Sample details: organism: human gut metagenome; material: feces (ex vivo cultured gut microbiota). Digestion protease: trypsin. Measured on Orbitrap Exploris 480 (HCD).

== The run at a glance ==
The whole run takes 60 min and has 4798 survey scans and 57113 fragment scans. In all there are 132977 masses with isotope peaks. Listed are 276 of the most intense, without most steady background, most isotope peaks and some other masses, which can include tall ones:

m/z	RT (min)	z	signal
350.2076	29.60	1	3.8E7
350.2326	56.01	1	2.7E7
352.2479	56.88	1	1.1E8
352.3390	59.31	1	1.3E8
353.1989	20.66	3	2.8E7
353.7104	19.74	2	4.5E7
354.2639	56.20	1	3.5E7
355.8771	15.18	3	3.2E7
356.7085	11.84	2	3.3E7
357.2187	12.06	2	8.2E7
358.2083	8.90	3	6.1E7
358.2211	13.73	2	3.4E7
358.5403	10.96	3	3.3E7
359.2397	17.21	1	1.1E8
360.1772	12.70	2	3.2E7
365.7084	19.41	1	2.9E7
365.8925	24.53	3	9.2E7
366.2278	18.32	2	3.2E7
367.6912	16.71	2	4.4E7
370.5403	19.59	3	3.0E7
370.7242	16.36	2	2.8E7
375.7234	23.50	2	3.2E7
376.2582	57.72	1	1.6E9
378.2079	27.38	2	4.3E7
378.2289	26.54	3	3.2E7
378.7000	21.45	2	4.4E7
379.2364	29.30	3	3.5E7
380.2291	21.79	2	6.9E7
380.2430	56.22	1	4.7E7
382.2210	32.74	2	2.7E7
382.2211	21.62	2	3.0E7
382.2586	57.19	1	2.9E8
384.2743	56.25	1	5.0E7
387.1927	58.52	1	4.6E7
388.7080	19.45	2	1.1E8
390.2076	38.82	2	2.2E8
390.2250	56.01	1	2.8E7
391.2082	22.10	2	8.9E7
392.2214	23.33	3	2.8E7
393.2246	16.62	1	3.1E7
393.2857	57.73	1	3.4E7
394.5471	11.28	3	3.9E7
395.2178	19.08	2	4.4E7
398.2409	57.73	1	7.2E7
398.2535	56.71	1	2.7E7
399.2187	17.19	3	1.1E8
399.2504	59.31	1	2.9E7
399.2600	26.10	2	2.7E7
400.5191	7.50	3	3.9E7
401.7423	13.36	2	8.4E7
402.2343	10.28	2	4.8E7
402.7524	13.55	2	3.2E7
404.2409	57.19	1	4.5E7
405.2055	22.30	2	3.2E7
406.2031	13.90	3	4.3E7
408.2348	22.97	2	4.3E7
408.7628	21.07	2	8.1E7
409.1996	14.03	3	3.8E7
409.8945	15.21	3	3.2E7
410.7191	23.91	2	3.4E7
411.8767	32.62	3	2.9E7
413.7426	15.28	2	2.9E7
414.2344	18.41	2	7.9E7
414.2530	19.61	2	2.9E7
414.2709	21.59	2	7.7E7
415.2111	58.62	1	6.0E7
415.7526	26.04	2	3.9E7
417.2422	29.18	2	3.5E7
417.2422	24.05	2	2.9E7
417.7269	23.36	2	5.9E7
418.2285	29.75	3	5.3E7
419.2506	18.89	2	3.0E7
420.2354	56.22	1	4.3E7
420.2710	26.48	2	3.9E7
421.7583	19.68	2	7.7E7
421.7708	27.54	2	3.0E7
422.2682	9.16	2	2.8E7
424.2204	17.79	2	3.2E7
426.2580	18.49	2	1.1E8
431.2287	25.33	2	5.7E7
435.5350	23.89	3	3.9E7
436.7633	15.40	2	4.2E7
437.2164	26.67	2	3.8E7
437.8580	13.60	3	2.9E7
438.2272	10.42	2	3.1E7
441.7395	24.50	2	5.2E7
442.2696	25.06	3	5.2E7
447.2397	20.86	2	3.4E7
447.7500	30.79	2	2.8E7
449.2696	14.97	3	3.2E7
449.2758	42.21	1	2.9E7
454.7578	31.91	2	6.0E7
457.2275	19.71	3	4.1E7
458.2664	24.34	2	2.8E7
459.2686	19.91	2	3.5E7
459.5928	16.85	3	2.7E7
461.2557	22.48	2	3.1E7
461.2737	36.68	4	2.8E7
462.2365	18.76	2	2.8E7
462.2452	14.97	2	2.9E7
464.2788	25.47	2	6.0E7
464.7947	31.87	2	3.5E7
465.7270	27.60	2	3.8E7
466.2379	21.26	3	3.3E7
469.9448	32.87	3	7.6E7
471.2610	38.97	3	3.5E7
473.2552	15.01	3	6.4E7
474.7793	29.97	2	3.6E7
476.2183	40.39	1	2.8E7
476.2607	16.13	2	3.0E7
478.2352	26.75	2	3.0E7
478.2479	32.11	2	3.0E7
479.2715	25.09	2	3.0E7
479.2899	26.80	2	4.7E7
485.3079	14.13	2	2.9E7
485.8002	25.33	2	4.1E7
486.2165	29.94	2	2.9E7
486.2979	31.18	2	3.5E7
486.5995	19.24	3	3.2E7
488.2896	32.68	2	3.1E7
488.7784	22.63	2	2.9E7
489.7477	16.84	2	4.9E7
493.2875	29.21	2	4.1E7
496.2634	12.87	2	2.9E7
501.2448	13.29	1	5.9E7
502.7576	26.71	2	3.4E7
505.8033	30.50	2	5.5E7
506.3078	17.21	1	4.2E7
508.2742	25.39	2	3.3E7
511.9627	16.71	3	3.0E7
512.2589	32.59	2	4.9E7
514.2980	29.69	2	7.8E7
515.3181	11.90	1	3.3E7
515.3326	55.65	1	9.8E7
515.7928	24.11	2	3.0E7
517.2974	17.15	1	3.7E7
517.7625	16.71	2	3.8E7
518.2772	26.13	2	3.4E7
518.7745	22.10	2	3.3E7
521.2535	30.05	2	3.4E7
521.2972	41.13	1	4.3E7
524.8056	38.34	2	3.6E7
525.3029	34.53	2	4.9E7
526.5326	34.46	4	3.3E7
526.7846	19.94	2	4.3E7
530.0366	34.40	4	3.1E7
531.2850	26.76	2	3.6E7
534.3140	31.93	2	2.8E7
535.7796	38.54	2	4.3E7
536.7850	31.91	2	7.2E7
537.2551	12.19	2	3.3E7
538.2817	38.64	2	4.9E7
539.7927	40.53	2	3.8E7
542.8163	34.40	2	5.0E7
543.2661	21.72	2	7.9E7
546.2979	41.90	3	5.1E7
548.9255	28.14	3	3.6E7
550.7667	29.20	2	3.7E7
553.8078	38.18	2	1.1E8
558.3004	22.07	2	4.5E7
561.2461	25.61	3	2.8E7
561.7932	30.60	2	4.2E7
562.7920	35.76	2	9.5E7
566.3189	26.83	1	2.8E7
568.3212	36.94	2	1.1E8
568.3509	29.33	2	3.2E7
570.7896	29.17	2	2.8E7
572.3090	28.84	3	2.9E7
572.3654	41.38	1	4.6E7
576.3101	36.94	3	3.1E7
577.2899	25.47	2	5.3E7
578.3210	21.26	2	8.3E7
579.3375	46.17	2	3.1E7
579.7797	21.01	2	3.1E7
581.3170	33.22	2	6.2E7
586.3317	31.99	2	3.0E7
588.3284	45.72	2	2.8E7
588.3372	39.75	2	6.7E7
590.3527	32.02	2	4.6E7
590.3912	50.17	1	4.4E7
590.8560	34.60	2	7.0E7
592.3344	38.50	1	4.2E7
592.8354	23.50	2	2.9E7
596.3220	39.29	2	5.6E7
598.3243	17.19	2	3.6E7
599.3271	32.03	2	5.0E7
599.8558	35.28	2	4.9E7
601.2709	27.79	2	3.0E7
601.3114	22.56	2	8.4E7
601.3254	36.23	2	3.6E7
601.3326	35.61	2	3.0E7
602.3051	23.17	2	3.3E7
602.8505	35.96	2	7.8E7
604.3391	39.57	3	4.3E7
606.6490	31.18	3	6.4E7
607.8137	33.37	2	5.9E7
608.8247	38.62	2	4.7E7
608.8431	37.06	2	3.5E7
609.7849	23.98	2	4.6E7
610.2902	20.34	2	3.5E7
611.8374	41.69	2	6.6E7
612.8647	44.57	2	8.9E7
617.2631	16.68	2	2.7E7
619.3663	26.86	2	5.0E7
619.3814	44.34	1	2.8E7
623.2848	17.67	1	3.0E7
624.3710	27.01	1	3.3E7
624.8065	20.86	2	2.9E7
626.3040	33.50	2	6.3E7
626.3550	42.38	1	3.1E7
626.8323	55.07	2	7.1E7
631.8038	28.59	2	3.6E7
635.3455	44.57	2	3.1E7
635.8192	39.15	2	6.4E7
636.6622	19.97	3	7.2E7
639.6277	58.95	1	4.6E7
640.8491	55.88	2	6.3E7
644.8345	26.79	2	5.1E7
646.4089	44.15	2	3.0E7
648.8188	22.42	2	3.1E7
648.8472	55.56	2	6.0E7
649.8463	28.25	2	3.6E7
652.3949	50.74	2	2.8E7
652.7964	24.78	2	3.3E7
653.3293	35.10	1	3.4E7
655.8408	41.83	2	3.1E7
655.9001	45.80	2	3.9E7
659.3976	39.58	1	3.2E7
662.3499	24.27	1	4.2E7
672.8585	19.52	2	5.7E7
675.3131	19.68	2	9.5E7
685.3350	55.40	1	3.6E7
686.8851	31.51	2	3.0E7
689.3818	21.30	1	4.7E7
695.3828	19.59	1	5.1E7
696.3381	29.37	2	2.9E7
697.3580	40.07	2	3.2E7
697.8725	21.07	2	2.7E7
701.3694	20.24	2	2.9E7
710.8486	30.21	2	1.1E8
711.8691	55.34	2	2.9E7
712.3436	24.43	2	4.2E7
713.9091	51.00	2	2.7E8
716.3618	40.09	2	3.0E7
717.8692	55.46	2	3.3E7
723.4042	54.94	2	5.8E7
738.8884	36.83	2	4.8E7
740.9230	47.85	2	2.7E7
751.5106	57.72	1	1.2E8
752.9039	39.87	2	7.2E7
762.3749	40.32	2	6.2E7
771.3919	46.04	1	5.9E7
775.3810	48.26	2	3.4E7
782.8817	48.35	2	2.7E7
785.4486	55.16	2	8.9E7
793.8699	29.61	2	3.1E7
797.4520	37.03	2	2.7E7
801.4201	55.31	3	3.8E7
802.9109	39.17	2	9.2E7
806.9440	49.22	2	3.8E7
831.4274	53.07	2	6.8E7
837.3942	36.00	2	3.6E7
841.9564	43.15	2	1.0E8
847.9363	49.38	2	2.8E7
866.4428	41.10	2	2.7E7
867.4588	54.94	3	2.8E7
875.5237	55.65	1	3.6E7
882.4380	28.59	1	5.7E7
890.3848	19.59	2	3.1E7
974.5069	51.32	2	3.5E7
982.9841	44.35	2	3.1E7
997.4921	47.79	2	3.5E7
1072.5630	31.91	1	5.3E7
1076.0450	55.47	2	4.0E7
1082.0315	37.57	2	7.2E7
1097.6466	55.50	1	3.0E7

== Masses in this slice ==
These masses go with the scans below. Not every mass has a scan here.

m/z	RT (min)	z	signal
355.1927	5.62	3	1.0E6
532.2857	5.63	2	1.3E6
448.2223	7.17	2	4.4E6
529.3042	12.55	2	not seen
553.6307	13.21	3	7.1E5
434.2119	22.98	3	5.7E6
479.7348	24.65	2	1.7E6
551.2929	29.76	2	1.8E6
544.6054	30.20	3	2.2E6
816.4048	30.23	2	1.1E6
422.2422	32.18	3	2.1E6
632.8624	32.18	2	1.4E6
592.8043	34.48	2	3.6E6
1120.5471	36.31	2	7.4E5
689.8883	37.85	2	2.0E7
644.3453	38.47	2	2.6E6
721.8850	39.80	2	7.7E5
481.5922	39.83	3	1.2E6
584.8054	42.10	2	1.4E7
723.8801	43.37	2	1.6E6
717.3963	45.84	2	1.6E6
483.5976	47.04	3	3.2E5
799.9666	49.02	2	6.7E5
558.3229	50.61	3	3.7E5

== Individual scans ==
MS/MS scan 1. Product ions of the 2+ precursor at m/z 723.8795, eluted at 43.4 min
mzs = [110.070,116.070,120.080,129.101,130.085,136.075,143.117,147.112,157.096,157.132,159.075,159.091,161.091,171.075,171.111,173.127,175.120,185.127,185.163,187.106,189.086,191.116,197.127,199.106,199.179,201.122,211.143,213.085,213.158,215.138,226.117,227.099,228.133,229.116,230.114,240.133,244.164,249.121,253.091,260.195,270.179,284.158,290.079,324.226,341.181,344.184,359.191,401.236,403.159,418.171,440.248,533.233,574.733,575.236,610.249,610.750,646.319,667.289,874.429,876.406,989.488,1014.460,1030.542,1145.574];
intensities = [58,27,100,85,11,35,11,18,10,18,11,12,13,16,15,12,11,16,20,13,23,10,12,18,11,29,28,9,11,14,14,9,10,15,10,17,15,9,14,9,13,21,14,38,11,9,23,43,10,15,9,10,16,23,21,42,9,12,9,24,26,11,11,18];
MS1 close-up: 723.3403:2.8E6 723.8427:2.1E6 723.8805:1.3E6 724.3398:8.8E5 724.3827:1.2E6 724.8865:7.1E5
Best match: STLGVLTELC(+57.02)EKP [0.99]
Peak assignments: 116.07 is y1+ | 244.16 is y2+ | 533.23 is y4+ | 646.32 is y5+ | 876.41 is y7+ | 989.49 is y8+ | 1145.57 is y10+ | 189.09 is b2+ | 359.19 is b4+ | 171.08 is b2-H2O+ | 284.16 is b3-H2O+ | 341.18 is b4-H2O+ | 440.25 is b5-H2O+ | 161.09 is a2+

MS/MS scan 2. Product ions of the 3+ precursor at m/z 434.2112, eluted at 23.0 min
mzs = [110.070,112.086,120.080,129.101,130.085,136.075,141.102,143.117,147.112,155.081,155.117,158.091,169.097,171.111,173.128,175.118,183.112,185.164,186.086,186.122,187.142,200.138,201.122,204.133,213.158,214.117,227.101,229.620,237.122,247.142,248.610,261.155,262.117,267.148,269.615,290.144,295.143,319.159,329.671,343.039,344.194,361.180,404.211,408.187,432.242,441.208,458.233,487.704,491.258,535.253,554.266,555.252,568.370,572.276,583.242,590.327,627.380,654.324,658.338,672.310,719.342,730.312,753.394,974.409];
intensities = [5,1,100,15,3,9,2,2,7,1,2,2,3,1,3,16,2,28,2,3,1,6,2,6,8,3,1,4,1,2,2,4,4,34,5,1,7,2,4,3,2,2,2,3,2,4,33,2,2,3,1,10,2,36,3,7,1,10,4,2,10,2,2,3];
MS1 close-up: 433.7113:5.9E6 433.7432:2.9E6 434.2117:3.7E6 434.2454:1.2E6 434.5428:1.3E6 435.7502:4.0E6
Best match: unknown

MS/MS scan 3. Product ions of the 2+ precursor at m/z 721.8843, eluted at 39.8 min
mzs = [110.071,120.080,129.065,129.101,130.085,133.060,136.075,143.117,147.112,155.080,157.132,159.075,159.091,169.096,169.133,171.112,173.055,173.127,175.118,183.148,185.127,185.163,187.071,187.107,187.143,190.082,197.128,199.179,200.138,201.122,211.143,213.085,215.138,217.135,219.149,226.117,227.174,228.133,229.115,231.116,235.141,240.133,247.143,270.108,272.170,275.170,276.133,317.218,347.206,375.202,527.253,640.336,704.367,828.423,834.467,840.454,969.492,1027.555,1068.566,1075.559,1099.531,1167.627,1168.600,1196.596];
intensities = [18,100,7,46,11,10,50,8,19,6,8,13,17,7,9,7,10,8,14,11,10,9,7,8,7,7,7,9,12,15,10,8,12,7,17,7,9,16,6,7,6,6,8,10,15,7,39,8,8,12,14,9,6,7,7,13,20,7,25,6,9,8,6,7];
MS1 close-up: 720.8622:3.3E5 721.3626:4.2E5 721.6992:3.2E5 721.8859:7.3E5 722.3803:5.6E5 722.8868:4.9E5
Best match: GAFVVESILHDQK [0.99]
Peak assignments: 147.11 is y1+ | 275.17 is y2+ | 527.25 is y4+ | 640.34 is y5+ | 840.45 is y7+ | 969.49 is y8+ | 1068.57 is y9+ | 1167.63 is y10+ | 129.07 is b2+ | 276.13 is b3+ | 375.20 is b4+ | 1168.60 is b11+ | 129.10 is y1-H2O+ | 130.09 is y1-NH3+ | 347.21 is a4+ | 110.07 is imm. H | 120.08 is imm. F

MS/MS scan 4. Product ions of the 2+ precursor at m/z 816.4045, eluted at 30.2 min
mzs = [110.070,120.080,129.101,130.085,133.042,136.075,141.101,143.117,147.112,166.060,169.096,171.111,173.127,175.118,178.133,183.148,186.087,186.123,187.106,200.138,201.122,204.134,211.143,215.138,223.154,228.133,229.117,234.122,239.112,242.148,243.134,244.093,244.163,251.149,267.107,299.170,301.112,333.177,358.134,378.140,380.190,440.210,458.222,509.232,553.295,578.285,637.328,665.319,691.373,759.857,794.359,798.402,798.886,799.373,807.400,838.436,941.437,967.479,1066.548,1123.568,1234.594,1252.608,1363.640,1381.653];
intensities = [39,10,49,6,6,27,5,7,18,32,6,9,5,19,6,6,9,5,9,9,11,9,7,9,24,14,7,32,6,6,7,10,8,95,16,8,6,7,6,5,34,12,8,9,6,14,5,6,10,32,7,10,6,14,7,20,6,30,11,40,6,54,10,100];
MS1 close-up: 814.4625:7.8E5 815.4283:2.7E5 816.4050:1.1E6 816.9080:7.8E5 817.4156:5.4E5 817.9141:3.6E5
Best match: LHEEGVEFLSTGGTR [0.99]
Peak assignments: 175.12 is y1+ | 578.29 is y6+ | 691.37 is y7+ | 838.44 is y8+ | 967.48 is y9+ | 1066.55 is y10+ | 1123.57 is y11+ | 1252.61 is y12+ | 1381.65 is y13+ | 759.86 is y14++ | 251.15 is b2+ | 380.19 is b3+ | 509.23 is b4+ | 665.32 is b6+ | 794.36 is b7+ | 941.44 is b8+ | 1234.59 is y12-H2O+ | 1363.64 is y13-H2O+ | 223.15 is a2+ | 637.33 is a6+ | 807.40 is precursor-H2O++ | 173.13 is internal LS-CO | 201.12 is internal LS | 229.12 is internal VE | 239.11 is internal HE-CO | 267.11 is internal HE | 110.07 is imm. H | 120.08 is imm. F

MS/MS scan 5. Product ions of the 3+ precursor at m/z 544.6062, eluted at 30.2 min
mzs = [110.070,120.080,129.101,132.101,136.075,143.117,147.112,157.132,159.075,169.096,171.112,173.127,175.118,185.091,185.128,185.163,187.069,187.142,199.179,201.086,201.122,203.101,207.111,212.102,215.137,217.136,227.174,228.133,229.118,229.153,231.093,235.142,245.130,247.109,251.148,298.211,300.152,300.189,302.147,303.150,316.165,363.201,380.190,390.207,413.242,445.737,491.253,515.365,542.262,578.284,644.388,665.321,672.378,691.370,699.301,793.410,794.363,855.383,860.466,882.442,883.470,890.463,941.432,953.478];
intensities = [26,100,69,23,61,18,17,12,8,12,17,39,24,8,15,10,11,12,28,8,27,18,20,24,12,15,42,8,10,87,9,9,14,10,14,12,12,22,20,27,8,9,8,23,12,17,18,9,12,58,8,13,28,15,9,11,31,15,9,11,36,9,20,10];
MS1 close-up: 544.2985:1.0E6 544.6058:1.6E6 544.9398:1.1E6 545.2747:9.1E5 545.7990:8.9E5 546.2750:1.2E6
Same neutral mass as scan 4, at another charge and at about the same time. Recurring here: that scan's b2+, b3+, b6+, b7+, b8+, y1+, y6+ and y7+.
Best match: LHEEGVEFLSTGGTR [0.99]
Peak assignments: 175.12 is y1+ | 390.21 is y4+ | 491.25 is y5+ | 578.28 is y6+ | 691.37 is y7+ | 251.15 is b2+ | 380.19 is b3+ | 665.32 is b6+ | 794.36 is b7+ | 941.43 is b8+ | 110.07 is imm. H | 120.08 is imm. F

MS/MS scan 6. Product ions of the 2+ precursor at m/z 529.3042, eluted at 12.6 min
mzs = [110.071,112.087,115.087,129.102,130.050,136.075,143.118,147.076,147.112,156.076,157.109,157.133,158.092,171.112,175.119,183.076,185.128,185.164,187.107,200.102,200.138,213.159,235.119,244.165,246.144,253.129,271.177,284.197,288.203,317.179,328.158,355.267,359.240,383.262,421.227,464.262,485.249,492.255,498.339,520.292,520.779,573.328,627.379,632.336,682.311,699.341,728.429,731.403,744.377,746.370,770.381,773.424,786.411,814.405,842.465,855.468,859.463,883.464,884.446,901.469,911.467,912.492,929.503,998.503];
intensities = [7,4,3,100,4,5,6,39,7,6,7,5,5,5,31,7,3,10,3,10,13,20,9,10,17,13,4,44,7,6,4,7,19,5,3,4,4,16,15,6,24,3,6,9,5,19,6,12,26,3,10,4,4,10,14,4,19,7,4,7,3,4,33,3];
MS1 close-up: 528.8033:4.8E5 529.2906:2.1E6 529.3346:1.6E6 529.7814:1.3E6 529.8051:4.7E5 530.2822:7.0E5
Best match: KSNTEPIIR [0.99]
Peak assignments: 175.12 is y1+ | 288.20 is y2+ | 498.34 is y4+ | 627.38 is y5+ | 728.43 is y6+ | 842.47 is y7+ | 929.50 is y8+ | 157.11 is y1-H2O+ | 158.09 is y1-NH3+ | 271.18 is y2-NH3+ | 520.29 is precursor-H2O++ | 112.09 is imm. R-NH3
Probably co-isolated: RQAEVDAIR (2+), giving 359.24 is y3+ | 485.25 is b4+ | 699.34 is b6+ | 770.38 is b7+ | 883.46 is b8+ | 901.47 is y8+

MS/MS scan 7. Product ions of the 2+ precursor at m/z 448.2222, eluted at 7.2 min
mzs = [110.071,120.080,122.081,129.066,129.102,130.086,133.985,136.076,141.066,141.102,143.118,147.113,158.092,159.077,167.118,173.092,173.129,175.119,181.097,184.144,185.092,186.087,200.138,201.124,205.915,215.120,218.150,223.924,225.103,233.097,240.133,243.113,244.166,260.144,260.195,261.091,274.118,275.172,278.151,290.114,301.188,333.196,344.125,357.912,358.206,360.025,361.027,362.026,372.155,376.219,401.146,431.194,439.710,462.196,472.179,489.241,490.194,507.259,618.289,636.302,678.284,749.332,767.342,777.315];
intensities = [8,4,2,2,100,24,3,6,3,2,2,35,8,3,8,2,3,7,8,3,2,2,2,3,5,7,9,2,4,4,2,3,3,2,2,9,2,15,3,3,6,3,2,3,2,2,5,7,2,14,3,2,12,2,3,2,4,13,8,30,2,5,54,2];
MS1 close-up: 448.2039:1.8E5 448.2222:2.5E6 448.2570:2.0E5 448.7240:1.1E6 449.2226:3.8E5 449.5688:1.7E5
Best match: KMEMTGAK [0.99]
Peak assignments: 147.11 is y1+ | 218.15 is y2+ | 275.17 is y3+ | 376.22 is y4+ | 507.26 is y5+ | 636.30 is y6+ | 767.34 is y7+ | 260.14 is b2+ | 749.33 is b7+ | 129.10 is y1-H2O+ | 130.09 is y1-NH3+ | 200.14 is y2-H2O+ | 201.12 is y2-NH3+ | 358.21 is y4-H2O+ | 618.29 is y6-H2O+ | 243.11 is b2-NH3+ | 372.16 is b3-NH3+ | 439.71 is precursor-NH3++ | 129.07 is internal GA | 141.07 is internal TG-H2O | 159.08 is internal TG | 233.10 is internal MT | 261.09 is internal ME | 290.11 is internal MTG

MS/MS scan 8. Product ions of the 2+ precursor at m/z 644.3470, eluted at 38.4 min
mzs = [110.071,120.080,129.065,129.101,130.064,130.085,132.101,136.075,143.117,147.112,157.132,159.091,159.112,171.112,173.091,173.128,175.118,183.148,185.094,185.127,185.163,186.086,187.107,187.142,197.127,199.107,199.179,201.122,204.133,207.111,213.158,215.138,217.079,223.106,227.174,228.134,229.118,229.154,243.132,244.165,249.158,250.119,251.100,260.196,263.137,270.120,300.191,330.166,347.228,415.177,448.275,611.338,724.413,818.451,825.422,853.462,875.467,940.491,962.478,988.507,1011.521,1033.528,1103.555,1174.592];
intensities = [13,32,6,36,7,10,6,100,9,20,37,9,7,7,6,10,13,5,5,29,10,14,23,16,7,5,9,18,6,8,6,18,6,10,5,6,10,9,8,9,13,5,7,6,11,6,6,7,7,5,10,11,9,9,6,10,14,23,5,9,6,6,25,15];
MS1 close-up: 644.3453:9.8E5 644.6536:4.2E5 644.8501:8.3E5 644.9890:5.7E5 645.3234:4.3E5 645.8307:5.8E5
Best match: IAYSELYTSLK [0.99]
Peak assignments: 147.11 is y1+ | 260.20 is y2+ | 347.23 is y3+ | 448.28 is y4+ | 611.34 is y5+ | 724.41 is y6+ | 853.46 is y7+ | 940.49 is y8+ | 1103.56 is y9+ | 1174.59 is y10+ | 185.13 is b2+ | 129.10 is y1-H2O+ | 130.09 is y1-NH3+ | 157.13 is a2+ | 330.17 is internal SEL | 136.08 is imm. Y

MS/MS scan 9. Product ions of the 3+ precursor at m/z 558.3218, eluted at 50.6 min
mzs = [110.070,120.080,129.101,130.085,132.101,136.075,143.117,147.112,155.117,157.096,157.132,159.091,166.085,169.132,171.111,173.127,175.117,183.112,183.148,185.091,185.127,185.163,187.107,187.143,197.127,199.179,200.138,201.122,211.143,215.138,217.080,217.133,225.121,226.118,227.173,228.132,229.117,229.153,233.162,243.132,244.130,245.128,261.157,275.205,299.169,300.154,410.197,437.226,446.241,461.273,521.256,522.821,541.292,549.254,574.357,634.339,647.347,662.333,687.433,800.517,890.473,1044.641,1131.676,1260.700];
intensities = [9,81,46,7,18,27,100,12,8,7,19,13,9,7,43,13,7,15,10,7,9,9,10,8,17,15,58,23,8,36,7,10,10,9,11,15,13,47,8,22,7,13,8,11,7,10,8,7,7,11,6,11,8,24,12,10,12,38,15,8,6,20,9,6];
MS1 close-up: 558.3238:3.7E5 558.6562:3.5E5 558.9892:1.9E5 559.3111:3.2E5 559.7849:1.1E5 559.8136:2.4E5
Best match: AVELESPFILLADKK [0.99]
Peak assignments: 147.11 is y1+ | 275.21 is y2+ | 461.27 is y4+ | 574.36 is y5+ | 687.43 is y6+ | 800.52 is y7+ | 1044.64 is y9+ | 522.82 is y9++ | 1131.68 is y10+ | 1260.70 is y11+ | 171.11 is b2+ | 300.15 is b3+ | 129.10 is y1-H2O+ | 130.09 is y1-NH3+ | 187.11 is y3-NH3++ | 143.12 is a2+ | 120.08 is imm. F

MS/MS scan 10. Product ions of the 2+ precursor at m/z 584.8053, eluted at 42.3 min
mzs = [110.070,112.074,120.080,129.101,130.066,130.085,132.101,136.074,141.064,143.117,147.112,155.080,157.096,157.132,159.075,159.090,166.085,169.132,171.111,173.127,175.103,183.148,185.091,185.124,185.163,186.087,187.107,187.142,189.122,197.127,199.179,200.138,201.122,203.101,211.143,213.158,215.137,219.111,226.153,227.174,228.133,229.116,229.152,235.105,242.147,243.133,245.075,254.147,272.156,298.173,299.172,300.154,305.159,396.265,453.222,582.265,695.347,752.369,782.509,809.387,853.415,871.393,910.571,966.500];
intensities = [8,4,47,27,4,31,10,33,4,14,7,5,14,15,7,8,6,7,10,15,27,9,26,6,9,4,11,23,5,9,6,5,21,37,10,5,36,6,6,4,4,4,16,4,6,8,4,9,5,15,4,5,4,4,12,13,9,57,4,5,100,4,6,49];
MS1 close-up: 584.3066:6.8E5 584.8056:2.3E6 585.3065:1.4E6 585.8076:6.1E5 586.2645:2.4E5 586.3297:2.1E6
Best match: TTITGLEMFR [0.99]
Peak assignments: 453.22 is y3+ | 582.27 is y4+ | 695.35 is y5+ | 752.37 is y6+ | 853.42 is y7+ | 966.50 is y8+ | 203.10 is b2+ | 305.16 is y2-NH3+ | 185.09 is b2-H2O+ | 298.17 is b3-H2O+ | 175.10 is a2+ | 141.06 is internal TG-H2O | 143.12 is internal GL-CO | 159.08 is internal TG | 171.11 is internal GL | 187.14 is internal TI-CO | 197.13 is internal TI-H2O | 215.14 is internal TI | 243.13 is internal LE | 254.15 is internal ITG-H2O | 272.16 is internal ITG | 300.15 is internal GLE | 120.08 is imm. F

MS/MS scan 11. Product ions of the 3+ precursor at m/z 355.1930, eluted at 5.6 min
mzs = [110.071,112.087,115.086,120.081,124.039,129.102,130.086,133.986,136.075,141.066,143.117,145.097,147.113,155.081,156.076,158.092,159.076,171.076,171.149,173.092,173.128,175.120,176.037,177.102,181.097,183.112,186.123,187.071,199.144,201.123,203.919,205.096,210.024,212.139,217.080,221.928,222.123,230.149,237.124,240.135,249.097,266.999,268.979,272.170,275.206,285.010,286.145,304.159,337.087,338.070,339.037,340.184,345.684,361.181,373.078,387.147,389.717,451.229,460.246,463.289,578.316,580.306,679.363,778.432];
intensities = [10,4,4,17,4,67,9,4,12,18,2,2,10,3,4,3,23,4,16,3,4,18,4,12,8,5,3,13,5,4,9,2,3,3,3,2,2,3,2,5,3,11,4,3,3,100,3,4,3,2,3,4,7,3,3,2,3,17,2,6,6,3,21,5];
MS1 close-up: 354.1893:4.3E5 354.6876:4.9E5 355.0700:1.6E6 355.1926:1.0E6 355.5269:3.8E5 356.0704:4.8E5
Best match: GEVVTDSTKK [0.99]
Peak assignments: 147.11 is y1+ | 275.21 is y2+ | 463.29 is y4+ | 578.32 is y5+ | 679.36 is y6+ | 340.18 is y6++ | 778.43 is y7+ | 389.72 is y7++ | 187.07 is b2+ | 286.15 is b3+ | 129.10 is y1-H2O+ | 130.09 is y1-NH3+ | 159.08 is a2+

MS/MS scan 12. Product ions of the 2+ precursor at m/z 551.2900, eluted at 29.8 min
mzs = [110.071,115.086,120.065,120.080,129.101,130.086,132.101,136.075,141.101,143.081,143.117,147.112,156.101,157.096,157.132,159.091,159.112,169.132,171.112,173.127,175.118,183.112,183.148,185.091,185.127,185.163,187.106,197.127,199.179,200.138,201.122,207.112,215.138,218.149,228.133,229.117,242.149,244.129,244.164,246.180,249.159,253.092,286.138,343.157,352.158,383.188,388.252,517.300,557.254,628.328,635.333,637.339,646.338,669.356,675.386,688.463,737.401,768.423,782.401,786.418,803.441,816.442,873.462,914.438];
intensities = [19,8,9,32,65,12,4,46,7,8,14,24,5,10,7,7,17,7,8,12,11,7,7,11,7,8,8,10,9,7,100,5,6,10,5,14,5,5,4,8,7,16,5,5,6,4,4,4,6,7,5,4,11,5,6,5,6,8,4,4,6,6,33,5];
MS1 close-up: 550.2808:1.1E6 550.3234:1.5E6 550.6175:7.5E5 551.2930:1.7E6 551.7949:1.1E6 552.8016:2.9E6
Best match: DIGGIEEAVAK [0.98]
Peak assignments: 147.11 is y1+ | 218.15 is y2+ | 388.25 is y4+ | 517.30 is y5+ | 646.34 is y6+ | 816.44 is y8+ | 873.46 is y9+ | 229.12 is b2+ | 286.14 is b3+ | 343.16 is b4+ | 129.10 is y1-H2O+ | 130.09 is y1-NH3+ | 200.14 is y2-H2O+ | 628.33 is y6-H2O+ | 201.12 is a2+ | 228.13 is internal IGG | 242.15 is internal AVA

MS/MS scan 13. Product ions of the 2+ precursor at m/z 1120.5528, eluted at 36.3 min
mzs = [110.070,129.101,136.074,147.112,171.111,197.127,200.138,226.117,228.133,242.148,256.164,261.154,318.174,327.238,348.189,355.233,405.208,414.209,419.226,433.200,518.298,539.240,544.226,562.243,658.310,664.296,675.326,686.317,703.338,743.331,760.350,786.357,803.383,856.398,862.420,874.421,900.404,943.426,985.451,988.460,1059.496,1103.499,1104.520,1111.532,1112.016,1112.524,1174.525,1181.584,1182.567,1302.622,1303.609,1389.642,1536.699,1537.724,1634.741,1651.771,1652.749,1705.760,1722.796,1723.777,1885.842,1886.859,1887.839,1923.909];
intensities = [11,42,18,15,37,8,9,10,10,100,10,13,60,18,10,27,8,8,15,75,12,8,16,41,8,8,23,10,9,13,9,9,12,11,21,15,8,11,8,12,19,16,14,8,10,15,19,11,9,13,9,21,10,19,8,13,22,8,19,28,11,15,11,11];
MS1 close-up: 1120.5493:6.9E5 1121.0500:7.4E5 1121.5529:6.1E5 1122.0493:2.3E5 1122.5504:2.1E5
Best match: unknown

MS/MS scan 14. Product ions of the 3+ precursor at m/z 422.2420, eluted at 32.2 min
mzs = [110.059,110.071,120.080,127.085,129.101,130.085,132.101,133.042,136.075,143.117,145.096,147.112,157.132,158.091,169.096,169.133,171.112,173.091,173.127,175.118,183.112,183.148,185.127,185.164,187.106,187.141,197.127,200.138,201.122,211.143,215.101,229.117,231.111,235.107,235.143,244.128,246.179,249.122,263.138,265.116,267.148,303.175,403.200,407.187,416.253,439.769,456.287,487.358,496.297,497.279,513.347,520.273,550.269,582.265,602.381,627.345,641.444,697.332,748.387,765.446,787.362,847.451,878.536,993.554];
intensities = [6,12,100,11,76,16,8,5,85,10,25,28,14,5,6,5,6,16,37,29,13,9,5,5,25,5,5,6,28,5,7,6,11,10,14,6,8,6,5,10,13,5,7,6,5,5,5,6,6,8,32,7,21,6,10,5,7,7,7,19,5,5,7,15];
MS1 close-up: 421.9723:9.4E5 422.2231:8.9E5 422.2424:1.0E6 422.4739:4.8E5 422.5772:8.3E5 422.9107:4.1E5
Best match: ATVDLYDKIVK [0.99]
Peak assignments: 147.11 is y1+ | 246.18 is y2+ | 487.36 is y4+ | 602.38 is y5+ | 765.45 is y6+ | 878.54 is y7+ | 439.77 is y7++ | 993.55 is y8+ | 497.28 is y8++ | 173.09 is b2+ | 129.10 is y1-H2O+ | 130.09 is y1-NH3+ | 145.10 is a2+ | 407.19 is internal YDK | 520.27 is internal LYDK | 136.08 is imm. Y

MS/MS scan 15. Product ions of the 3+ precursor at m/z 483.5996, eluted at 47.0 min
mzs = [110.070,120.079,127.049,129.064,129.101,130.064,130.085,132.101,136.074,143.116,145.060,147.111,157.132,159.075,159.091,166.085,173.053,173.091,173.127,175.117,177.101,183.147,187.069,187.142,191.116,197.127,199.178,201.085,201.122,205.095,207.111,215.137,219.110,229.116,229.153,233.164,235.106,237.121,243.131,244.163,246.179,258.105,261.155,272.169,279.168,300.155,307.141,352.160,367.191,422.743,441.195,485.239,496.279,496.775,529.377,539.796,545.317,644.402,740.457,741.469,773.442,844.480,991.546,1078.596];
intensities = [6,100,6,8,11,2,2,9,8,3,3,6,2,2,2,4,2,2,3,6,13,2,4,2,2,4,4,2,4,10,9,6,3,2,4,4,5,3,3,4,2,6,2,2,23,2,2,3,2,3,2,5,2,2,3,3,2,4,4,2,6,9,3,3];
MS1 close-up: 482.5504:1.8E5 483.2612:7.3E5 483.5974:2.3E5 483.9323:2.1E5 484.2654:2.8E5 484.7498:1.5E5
Best match: AGELSFAEDLLKR [0.90]
Peak assignments: 175.12 is y1+ | 529.38 is y4+ | 644.40 is y5+ | 773.44 is y6+ | 844.48 is y7+ | 422.74 is y7++ | 991.55 is y8+ | 496.28 is y8++ | 539.80 is y9++ | 129.06 is b2+ | 258.11 is b3+ | 159.08 is internal GE-CO | 173.09 is internal AE-CO | 173.13 is internal LS-CO | 187.07 is internal GE | 191.12 is internal FA-CO | 201.09 is internal AE | 201.12 is internal LS | 207.11 is internal SF-CO | 215.14 is internal EL-CO | 219.11 is internal FA | 229.12 is internal DL | 235.11 is internal SF | 243.13 is internal EL | 300.16 is internal GEL | 120.08 is imm. F

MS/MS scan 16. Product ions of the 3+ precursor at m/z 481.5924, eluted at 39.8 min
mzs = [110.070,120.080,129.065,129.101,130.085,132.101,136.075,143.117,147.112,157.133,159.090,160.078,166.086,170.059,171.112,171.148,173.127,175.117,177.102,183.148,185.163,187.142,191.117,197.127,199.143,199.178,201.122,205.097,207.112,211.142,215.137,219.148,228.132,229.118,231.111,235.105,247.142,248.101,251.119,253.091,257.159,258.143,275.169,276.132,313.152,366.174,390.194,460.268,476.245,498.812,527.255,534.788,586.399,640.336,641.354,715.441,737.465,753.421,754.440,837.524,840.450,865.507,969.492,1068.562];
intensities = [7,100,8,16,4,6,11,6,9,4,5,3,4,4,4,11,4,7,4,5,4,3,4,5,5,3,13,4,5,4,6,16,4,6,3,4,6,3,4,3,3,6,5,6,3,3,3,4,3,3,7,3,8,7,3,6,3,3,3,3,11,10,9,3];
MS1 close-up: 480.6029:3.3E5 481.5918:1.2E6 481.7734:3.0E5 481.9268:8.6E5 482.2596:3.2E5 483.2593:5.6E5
The same neutral mass as scan 3, at another charge and at about the same time. Shared peaks include scan 3's b3+, y1+, y2+, y4+, y5+, y7+, y8+ and y9+.
Best match: GAFVVESILHDQK [0.99]
Peak assignments: 147.11 is y1+ | 275.17 is y2+ | 390.19 is y3+ | 527.26 is y4+ | 640.34 is y5+ | 753.42 is y6+ | 840.45 is y7+ | 969.49 is y8+ | 1068.56 is y9+ | 534.79 is y9++ | 129.07 is b2+ | 276.13 is b3+ | 129.10 is y1-H2O+ | 130.09 is y1-NH3+ | 257.16 is y2-H2O+ | 258.14 is y2-NH3+ | 476.25 is y8-H2O++ | 171.15 is internal VV-CO | 173.13 is internal SI-CO | 199.14 is internal VV | 201.12 is internal SI | 219.15 is internal FV-CO | 229.12 is internal VE | 247.14 is internal FV | 253.09 is internal HD | 366.17 is internal LHD | 110.07 is imm. H | 120.08 is imm. F

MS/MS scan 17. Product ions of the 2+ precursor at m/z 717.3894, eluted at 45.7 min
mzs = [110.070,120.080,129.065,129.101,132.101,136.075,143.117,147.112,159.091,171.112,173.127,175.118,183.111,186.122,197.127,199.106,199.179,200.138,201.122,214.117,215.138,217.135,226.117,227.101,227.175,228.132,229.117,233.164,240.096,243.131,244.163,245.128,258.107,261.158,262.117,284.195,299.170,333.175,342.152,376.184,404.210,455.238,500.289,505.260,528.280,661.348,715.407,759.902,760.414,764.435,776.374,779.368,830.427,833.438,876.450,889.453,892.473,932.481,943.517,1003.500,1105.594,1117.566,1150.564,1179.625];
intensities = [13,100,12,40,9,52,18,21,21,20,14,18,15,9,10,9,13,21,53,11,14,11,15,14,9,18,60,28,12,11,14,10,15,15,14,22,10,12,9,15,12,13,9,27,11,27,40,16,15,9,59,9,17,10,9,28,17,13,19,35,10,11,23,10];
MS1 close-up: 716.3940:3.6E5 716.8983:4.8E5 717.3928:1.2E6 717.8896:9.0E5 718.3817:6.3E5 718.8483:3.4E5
Best match: LGLFNIDGVTAGEK [0.99]
Peak assignments: 147.11 is y1+ | 333.18 is y3+ | 404.21 is y4+ | 505.26 is y5+ | 661.35 is y7+ | 776.37 is y8+ | 889.45 is y9+ | 1003.50 is y10+ | 1150.56 is y11+ | 171.11 is b2+ | 284.20 is b3+ | 830.43 is b8+ | 129.10 is y1-H2O+ | 528.28 is b5-NH3+ | 143.12 is a2+ | 240.10 is internal AGE-H2O | 258.11 is internal AGE | 120.08 is imm. F

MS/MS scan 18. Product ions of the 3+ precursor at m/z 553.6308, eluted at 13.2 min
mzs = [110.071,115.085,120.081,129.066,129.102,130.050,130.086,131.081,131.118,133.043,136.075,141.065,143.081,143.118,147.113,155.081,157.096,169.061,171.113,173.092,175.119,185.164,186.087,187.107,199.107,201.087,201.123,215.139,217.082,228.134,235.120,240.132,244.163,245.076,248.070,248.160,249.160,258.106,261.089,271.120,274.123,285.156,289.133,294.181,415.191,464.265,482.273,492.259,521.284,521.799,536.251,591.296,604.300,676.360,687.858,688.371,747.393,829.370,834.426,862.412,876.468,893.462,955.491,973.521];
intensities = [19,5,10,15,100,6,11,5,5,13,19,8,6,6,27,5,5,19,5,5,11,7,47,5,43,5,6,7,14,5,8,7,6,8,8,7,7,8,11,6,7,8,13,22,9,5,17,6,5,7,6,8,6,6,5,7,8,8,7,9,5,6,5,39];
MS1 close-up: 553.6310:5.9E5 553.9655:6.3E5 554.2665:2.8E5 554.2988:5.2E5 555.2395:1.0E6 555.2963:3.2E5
Best match: GQVLC(+57.02)KPGSIKPHTH [0.65]
Peak assignments: 129.07 is y2++ | 876.47 is y8+ | 973.52 is y9+ | 186.09 is b2+ | 285.16 is b3+ | 169.06 is b2-NH3+ | 110.07 is imm. H | 133.04 is imm. C(cam)

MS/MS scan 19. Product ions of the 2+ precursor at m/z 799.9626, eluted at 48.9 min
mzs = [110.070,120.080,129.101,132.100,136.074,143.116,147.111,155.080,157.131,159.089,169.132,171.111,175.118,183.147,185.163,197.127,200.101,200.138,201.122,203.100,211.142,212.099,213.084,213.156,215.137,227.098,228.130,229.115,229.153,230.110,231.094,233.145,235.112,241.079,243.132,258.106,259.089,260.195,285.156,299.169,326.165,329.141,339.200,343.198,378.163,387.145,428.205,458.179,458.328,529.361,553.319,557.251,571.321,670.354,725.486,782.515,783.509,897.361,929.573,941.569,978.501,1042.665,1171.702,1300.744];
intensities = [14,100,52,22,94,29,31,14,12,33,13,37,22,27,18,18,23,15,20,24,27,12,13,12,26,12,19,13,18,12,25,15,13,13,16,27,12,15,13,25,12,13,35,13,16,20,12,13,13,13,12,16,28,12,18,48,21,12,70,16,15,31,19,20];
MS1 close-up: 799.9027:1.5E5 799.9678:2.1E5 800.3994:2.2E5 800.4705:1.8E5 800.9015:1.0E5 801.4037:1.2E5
Best match: VAQEEIFGPVAVVIK [0.99]
Peak assignments: 147.11 is y1+ | 260.20 is y2+ | 458.33 is y4+ | 529.36 is y5+ | 725.49 is y7+ | 782.52 is y8+ | 929.57 is y9+ | 1042.67 is y10+ | 1171.70 is y11+ | 1300.74 is y12+ | 171.11 is b2+ | 299.17 is b3+ | 428.21 is b4+ | 557.25 is b5+ | 129.10 is y1-H2O+ | 143.12 is a2+ | 329.14 is internal AQE | 387.15 is internal QEE | 120.08 is imm. F

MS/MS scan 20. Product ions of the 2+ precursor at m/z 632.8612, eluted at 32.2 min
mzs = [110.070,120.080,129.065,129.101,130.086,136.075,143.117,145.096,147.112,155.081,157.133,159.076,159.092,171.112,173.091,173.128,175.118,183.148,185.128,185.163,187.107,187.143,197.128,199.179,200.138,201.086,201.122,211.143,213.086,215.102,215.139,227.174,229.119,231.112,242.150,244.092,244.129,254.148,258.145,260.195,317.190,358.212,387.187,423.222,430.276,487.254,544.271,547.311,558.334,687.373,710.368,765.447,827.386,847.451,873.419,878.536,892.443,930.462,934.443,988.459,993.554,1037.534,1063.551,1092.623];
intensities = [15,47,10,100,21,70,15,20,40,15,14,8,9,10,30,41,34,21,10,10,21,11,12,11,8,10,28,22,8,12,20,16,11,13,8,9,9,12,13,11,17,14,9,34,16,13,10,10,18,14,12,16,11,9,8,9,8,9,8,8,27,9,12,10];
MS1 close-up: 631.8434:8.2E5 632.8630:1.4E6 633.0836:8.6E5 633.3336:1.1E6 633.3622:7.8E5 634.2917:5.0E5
Same neutral mass as scan 14, at another charge and at about the same time. The peaks in common include scan 14's b2+, y1+, y6+, y7+ and y8+.
Best match: ATVDLYDKIVK [0.99]
Peak assignments: 147.11 is y1+ | 765.45 is y6+ | 878.54 is y7+ | 993.55 is y8+ | 1092.62 is y9+ | 173.09 is b2+ | 387.19 is b4+ | 129.10 is y1-H2O+ | 130.09 is y1-NH3+ | 155.08 is b2-H2O+ | 254.15 is b3-H2O+ | 145.10 is a2+ | 136.08 is imm. Y

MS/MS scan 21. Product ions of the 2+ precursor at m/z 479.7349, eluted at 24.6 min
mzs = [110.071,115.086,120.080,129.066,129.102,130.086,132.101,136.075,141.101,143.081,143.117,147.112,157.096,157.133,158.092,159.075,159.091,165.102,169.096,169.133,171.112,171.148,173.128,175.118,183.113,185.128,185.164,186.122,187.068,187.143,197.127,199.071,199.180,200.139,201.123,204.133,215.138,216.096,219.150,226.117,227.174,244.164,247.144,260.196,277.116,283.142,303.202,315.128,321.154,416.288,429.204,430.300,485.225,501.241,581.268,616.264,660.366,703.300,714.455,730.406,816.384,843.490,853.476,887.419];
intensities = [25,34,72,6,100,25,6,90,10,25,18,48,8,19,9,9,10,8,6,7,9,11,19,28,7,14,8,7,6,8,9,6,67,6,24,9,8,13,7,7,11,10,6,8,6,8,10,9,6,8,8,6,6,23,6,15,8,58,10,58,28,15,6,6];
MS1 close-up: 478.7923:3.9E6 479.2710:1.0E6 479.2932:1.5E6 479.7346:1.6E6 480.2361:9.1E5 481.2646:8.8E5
Best match: AALSDYYR [0.99]
Peak assignments: 175.12 is y1+ | 501.24 is y3+ | 616.26 is y4+ | 703.30 is y5+ | 816.38 is y6+ | 887.42 is y7+ | 143.08 is b2+ | 158.09 is y1-NH3+ | 321.15 is y2-NH3+ | 115.09 is a2+ | 136.08 is imm. Y

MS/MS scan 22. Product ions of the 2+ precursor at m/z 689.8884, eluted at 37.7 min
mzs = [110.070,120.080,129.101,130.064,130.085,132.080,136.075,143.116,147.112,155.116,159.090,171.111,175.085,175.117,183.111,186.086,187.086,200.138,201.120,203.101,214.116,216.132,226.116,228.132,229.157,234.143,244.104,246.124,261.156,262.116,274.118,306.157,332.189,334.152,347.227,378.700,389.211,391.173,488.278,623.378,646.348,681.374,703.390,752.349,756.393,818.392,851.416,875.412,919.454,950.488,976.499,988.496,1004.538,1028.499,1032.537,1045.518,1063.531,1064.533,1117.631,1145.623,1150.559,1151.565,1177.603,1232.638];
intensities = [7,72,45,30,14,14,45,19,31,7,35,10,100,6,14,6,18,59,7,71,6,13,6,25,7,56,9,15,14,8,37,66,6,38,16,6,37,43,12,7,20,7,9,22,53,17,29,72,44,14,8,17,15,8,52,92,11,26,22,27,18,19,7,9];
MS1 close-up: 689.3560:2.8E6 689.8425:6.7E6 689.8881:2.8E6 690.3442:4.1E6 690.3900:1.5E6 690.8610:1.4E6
Best match: RAQSVVDYLISK [0.80]
Peak assignments: 147.11 is y1+ | 234.14 is y2+ | 347.23 is y3+ | 623.38 is y5+ | 756.39 is b7+ | 378.70 is b7++ | 919.45 is b8+ | 1032.54 is b9+ | 1145.62 is b10+ | 129.10 is y1-H2O+ | 130.09 is y1-NH3+ | 216.13 is y2-H2O+ | 1004.54 is a9+ | 1117.63 is a10+ | 681.37 is precursor-NH3++ | 136.08 is imm. Y

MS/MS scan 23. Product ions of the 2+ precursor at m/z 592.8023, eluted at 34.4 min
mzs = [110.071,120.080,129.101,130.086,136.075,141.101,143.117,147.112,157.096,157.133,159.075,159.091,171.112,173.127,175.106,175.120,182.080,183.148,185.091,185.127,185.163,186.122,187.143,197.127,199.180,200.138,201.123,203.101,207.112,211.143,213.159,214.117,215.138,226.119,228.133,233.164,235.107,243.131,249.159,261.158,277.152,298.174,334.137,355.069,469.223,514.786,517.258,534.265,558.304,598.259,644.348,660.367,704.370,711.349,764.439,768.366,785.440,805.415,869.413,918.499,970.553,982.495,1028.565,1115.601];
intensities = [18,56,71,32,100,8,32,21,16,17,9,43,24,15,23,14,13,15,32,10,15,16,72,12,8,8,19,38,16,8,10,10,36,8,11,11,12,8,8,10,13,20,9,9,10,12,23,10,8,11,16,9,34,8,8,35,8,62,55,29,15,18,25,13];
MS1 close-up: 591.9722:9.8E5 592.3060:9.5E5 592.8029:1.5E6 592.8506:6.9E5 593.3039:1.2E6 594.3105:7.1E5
Compared with scan 10, this peptide measures about 15.99 Da heavier. The peaks in common include that scan's b2+. Shifted by that mass: that scan's y3+ to 469.22, y4+ to 598.26, y5+ to 711.35, y6+ to 768.37, y7+ to 869.41.
Best match: TTITGLEM(+15.99)FR [0.99]
Peak assignments: 175.12 is y1+ | 469.22 is y3+ | 598.26 is y4+ | 711.35 is y5+ | 768.37 is y6+ | 869.41 is y7+ | 982.50 is y8+ | 203.10 is b2+ | 534.27 is y4-CH4SO+ | 704.37 is y6-CH4SO+ | 805.42 is y7-CH4SO+ | 918.50 is y8-CH4SO+ | 185.09 is b2-H2O+ | 298.17 is b3-H2O+ | 175.11 is a2+ | 120.08 is imm. F

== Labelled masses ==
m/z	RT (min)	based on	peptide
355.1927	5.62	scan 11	GEVVTDSTKK
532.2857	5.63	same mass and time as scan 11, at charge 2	GEVVTDSTKK
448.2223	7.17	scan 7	KMEMTGAK
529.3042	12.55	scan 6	KSNTEPIIR
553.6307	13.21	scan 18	GQVLC(+57.02)KPGSIKPHTH (uncertain)
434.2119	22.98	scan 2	no label
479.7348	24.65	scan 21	AALSDYYR
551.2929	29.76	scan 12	DIGGIEEAVAK
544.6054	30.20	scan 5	LHEEGVEFLSTGGTR
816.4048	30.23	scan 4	LHEEGVEFLSTGGTR
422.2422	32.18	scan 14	ATVDLYDKIVK
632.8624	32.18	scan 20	ATVDLYDKIVK
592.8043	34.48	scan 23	TTITGLEM(+15.99)FR
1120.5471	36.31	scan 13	no label
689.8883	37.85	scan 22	RAQSVVDYLISK (uncertain)
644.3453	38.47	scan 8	IAYSELYTSLK
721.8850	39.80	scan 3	GAFVVESILHDQK
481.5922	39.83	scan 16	GAFVVESILHDQK
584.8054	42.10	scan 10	TTITGLEMFR
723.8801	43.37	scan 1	STLGVLTELC(+57.02)EKP
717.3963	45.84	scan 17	LGLFNIDGVTAGEK
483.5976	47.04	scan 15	AGELSFAEDLLKR
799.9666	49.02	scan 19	VAQEEIFGPVAVVIK
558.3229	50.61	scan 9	AVELESPFILLADKK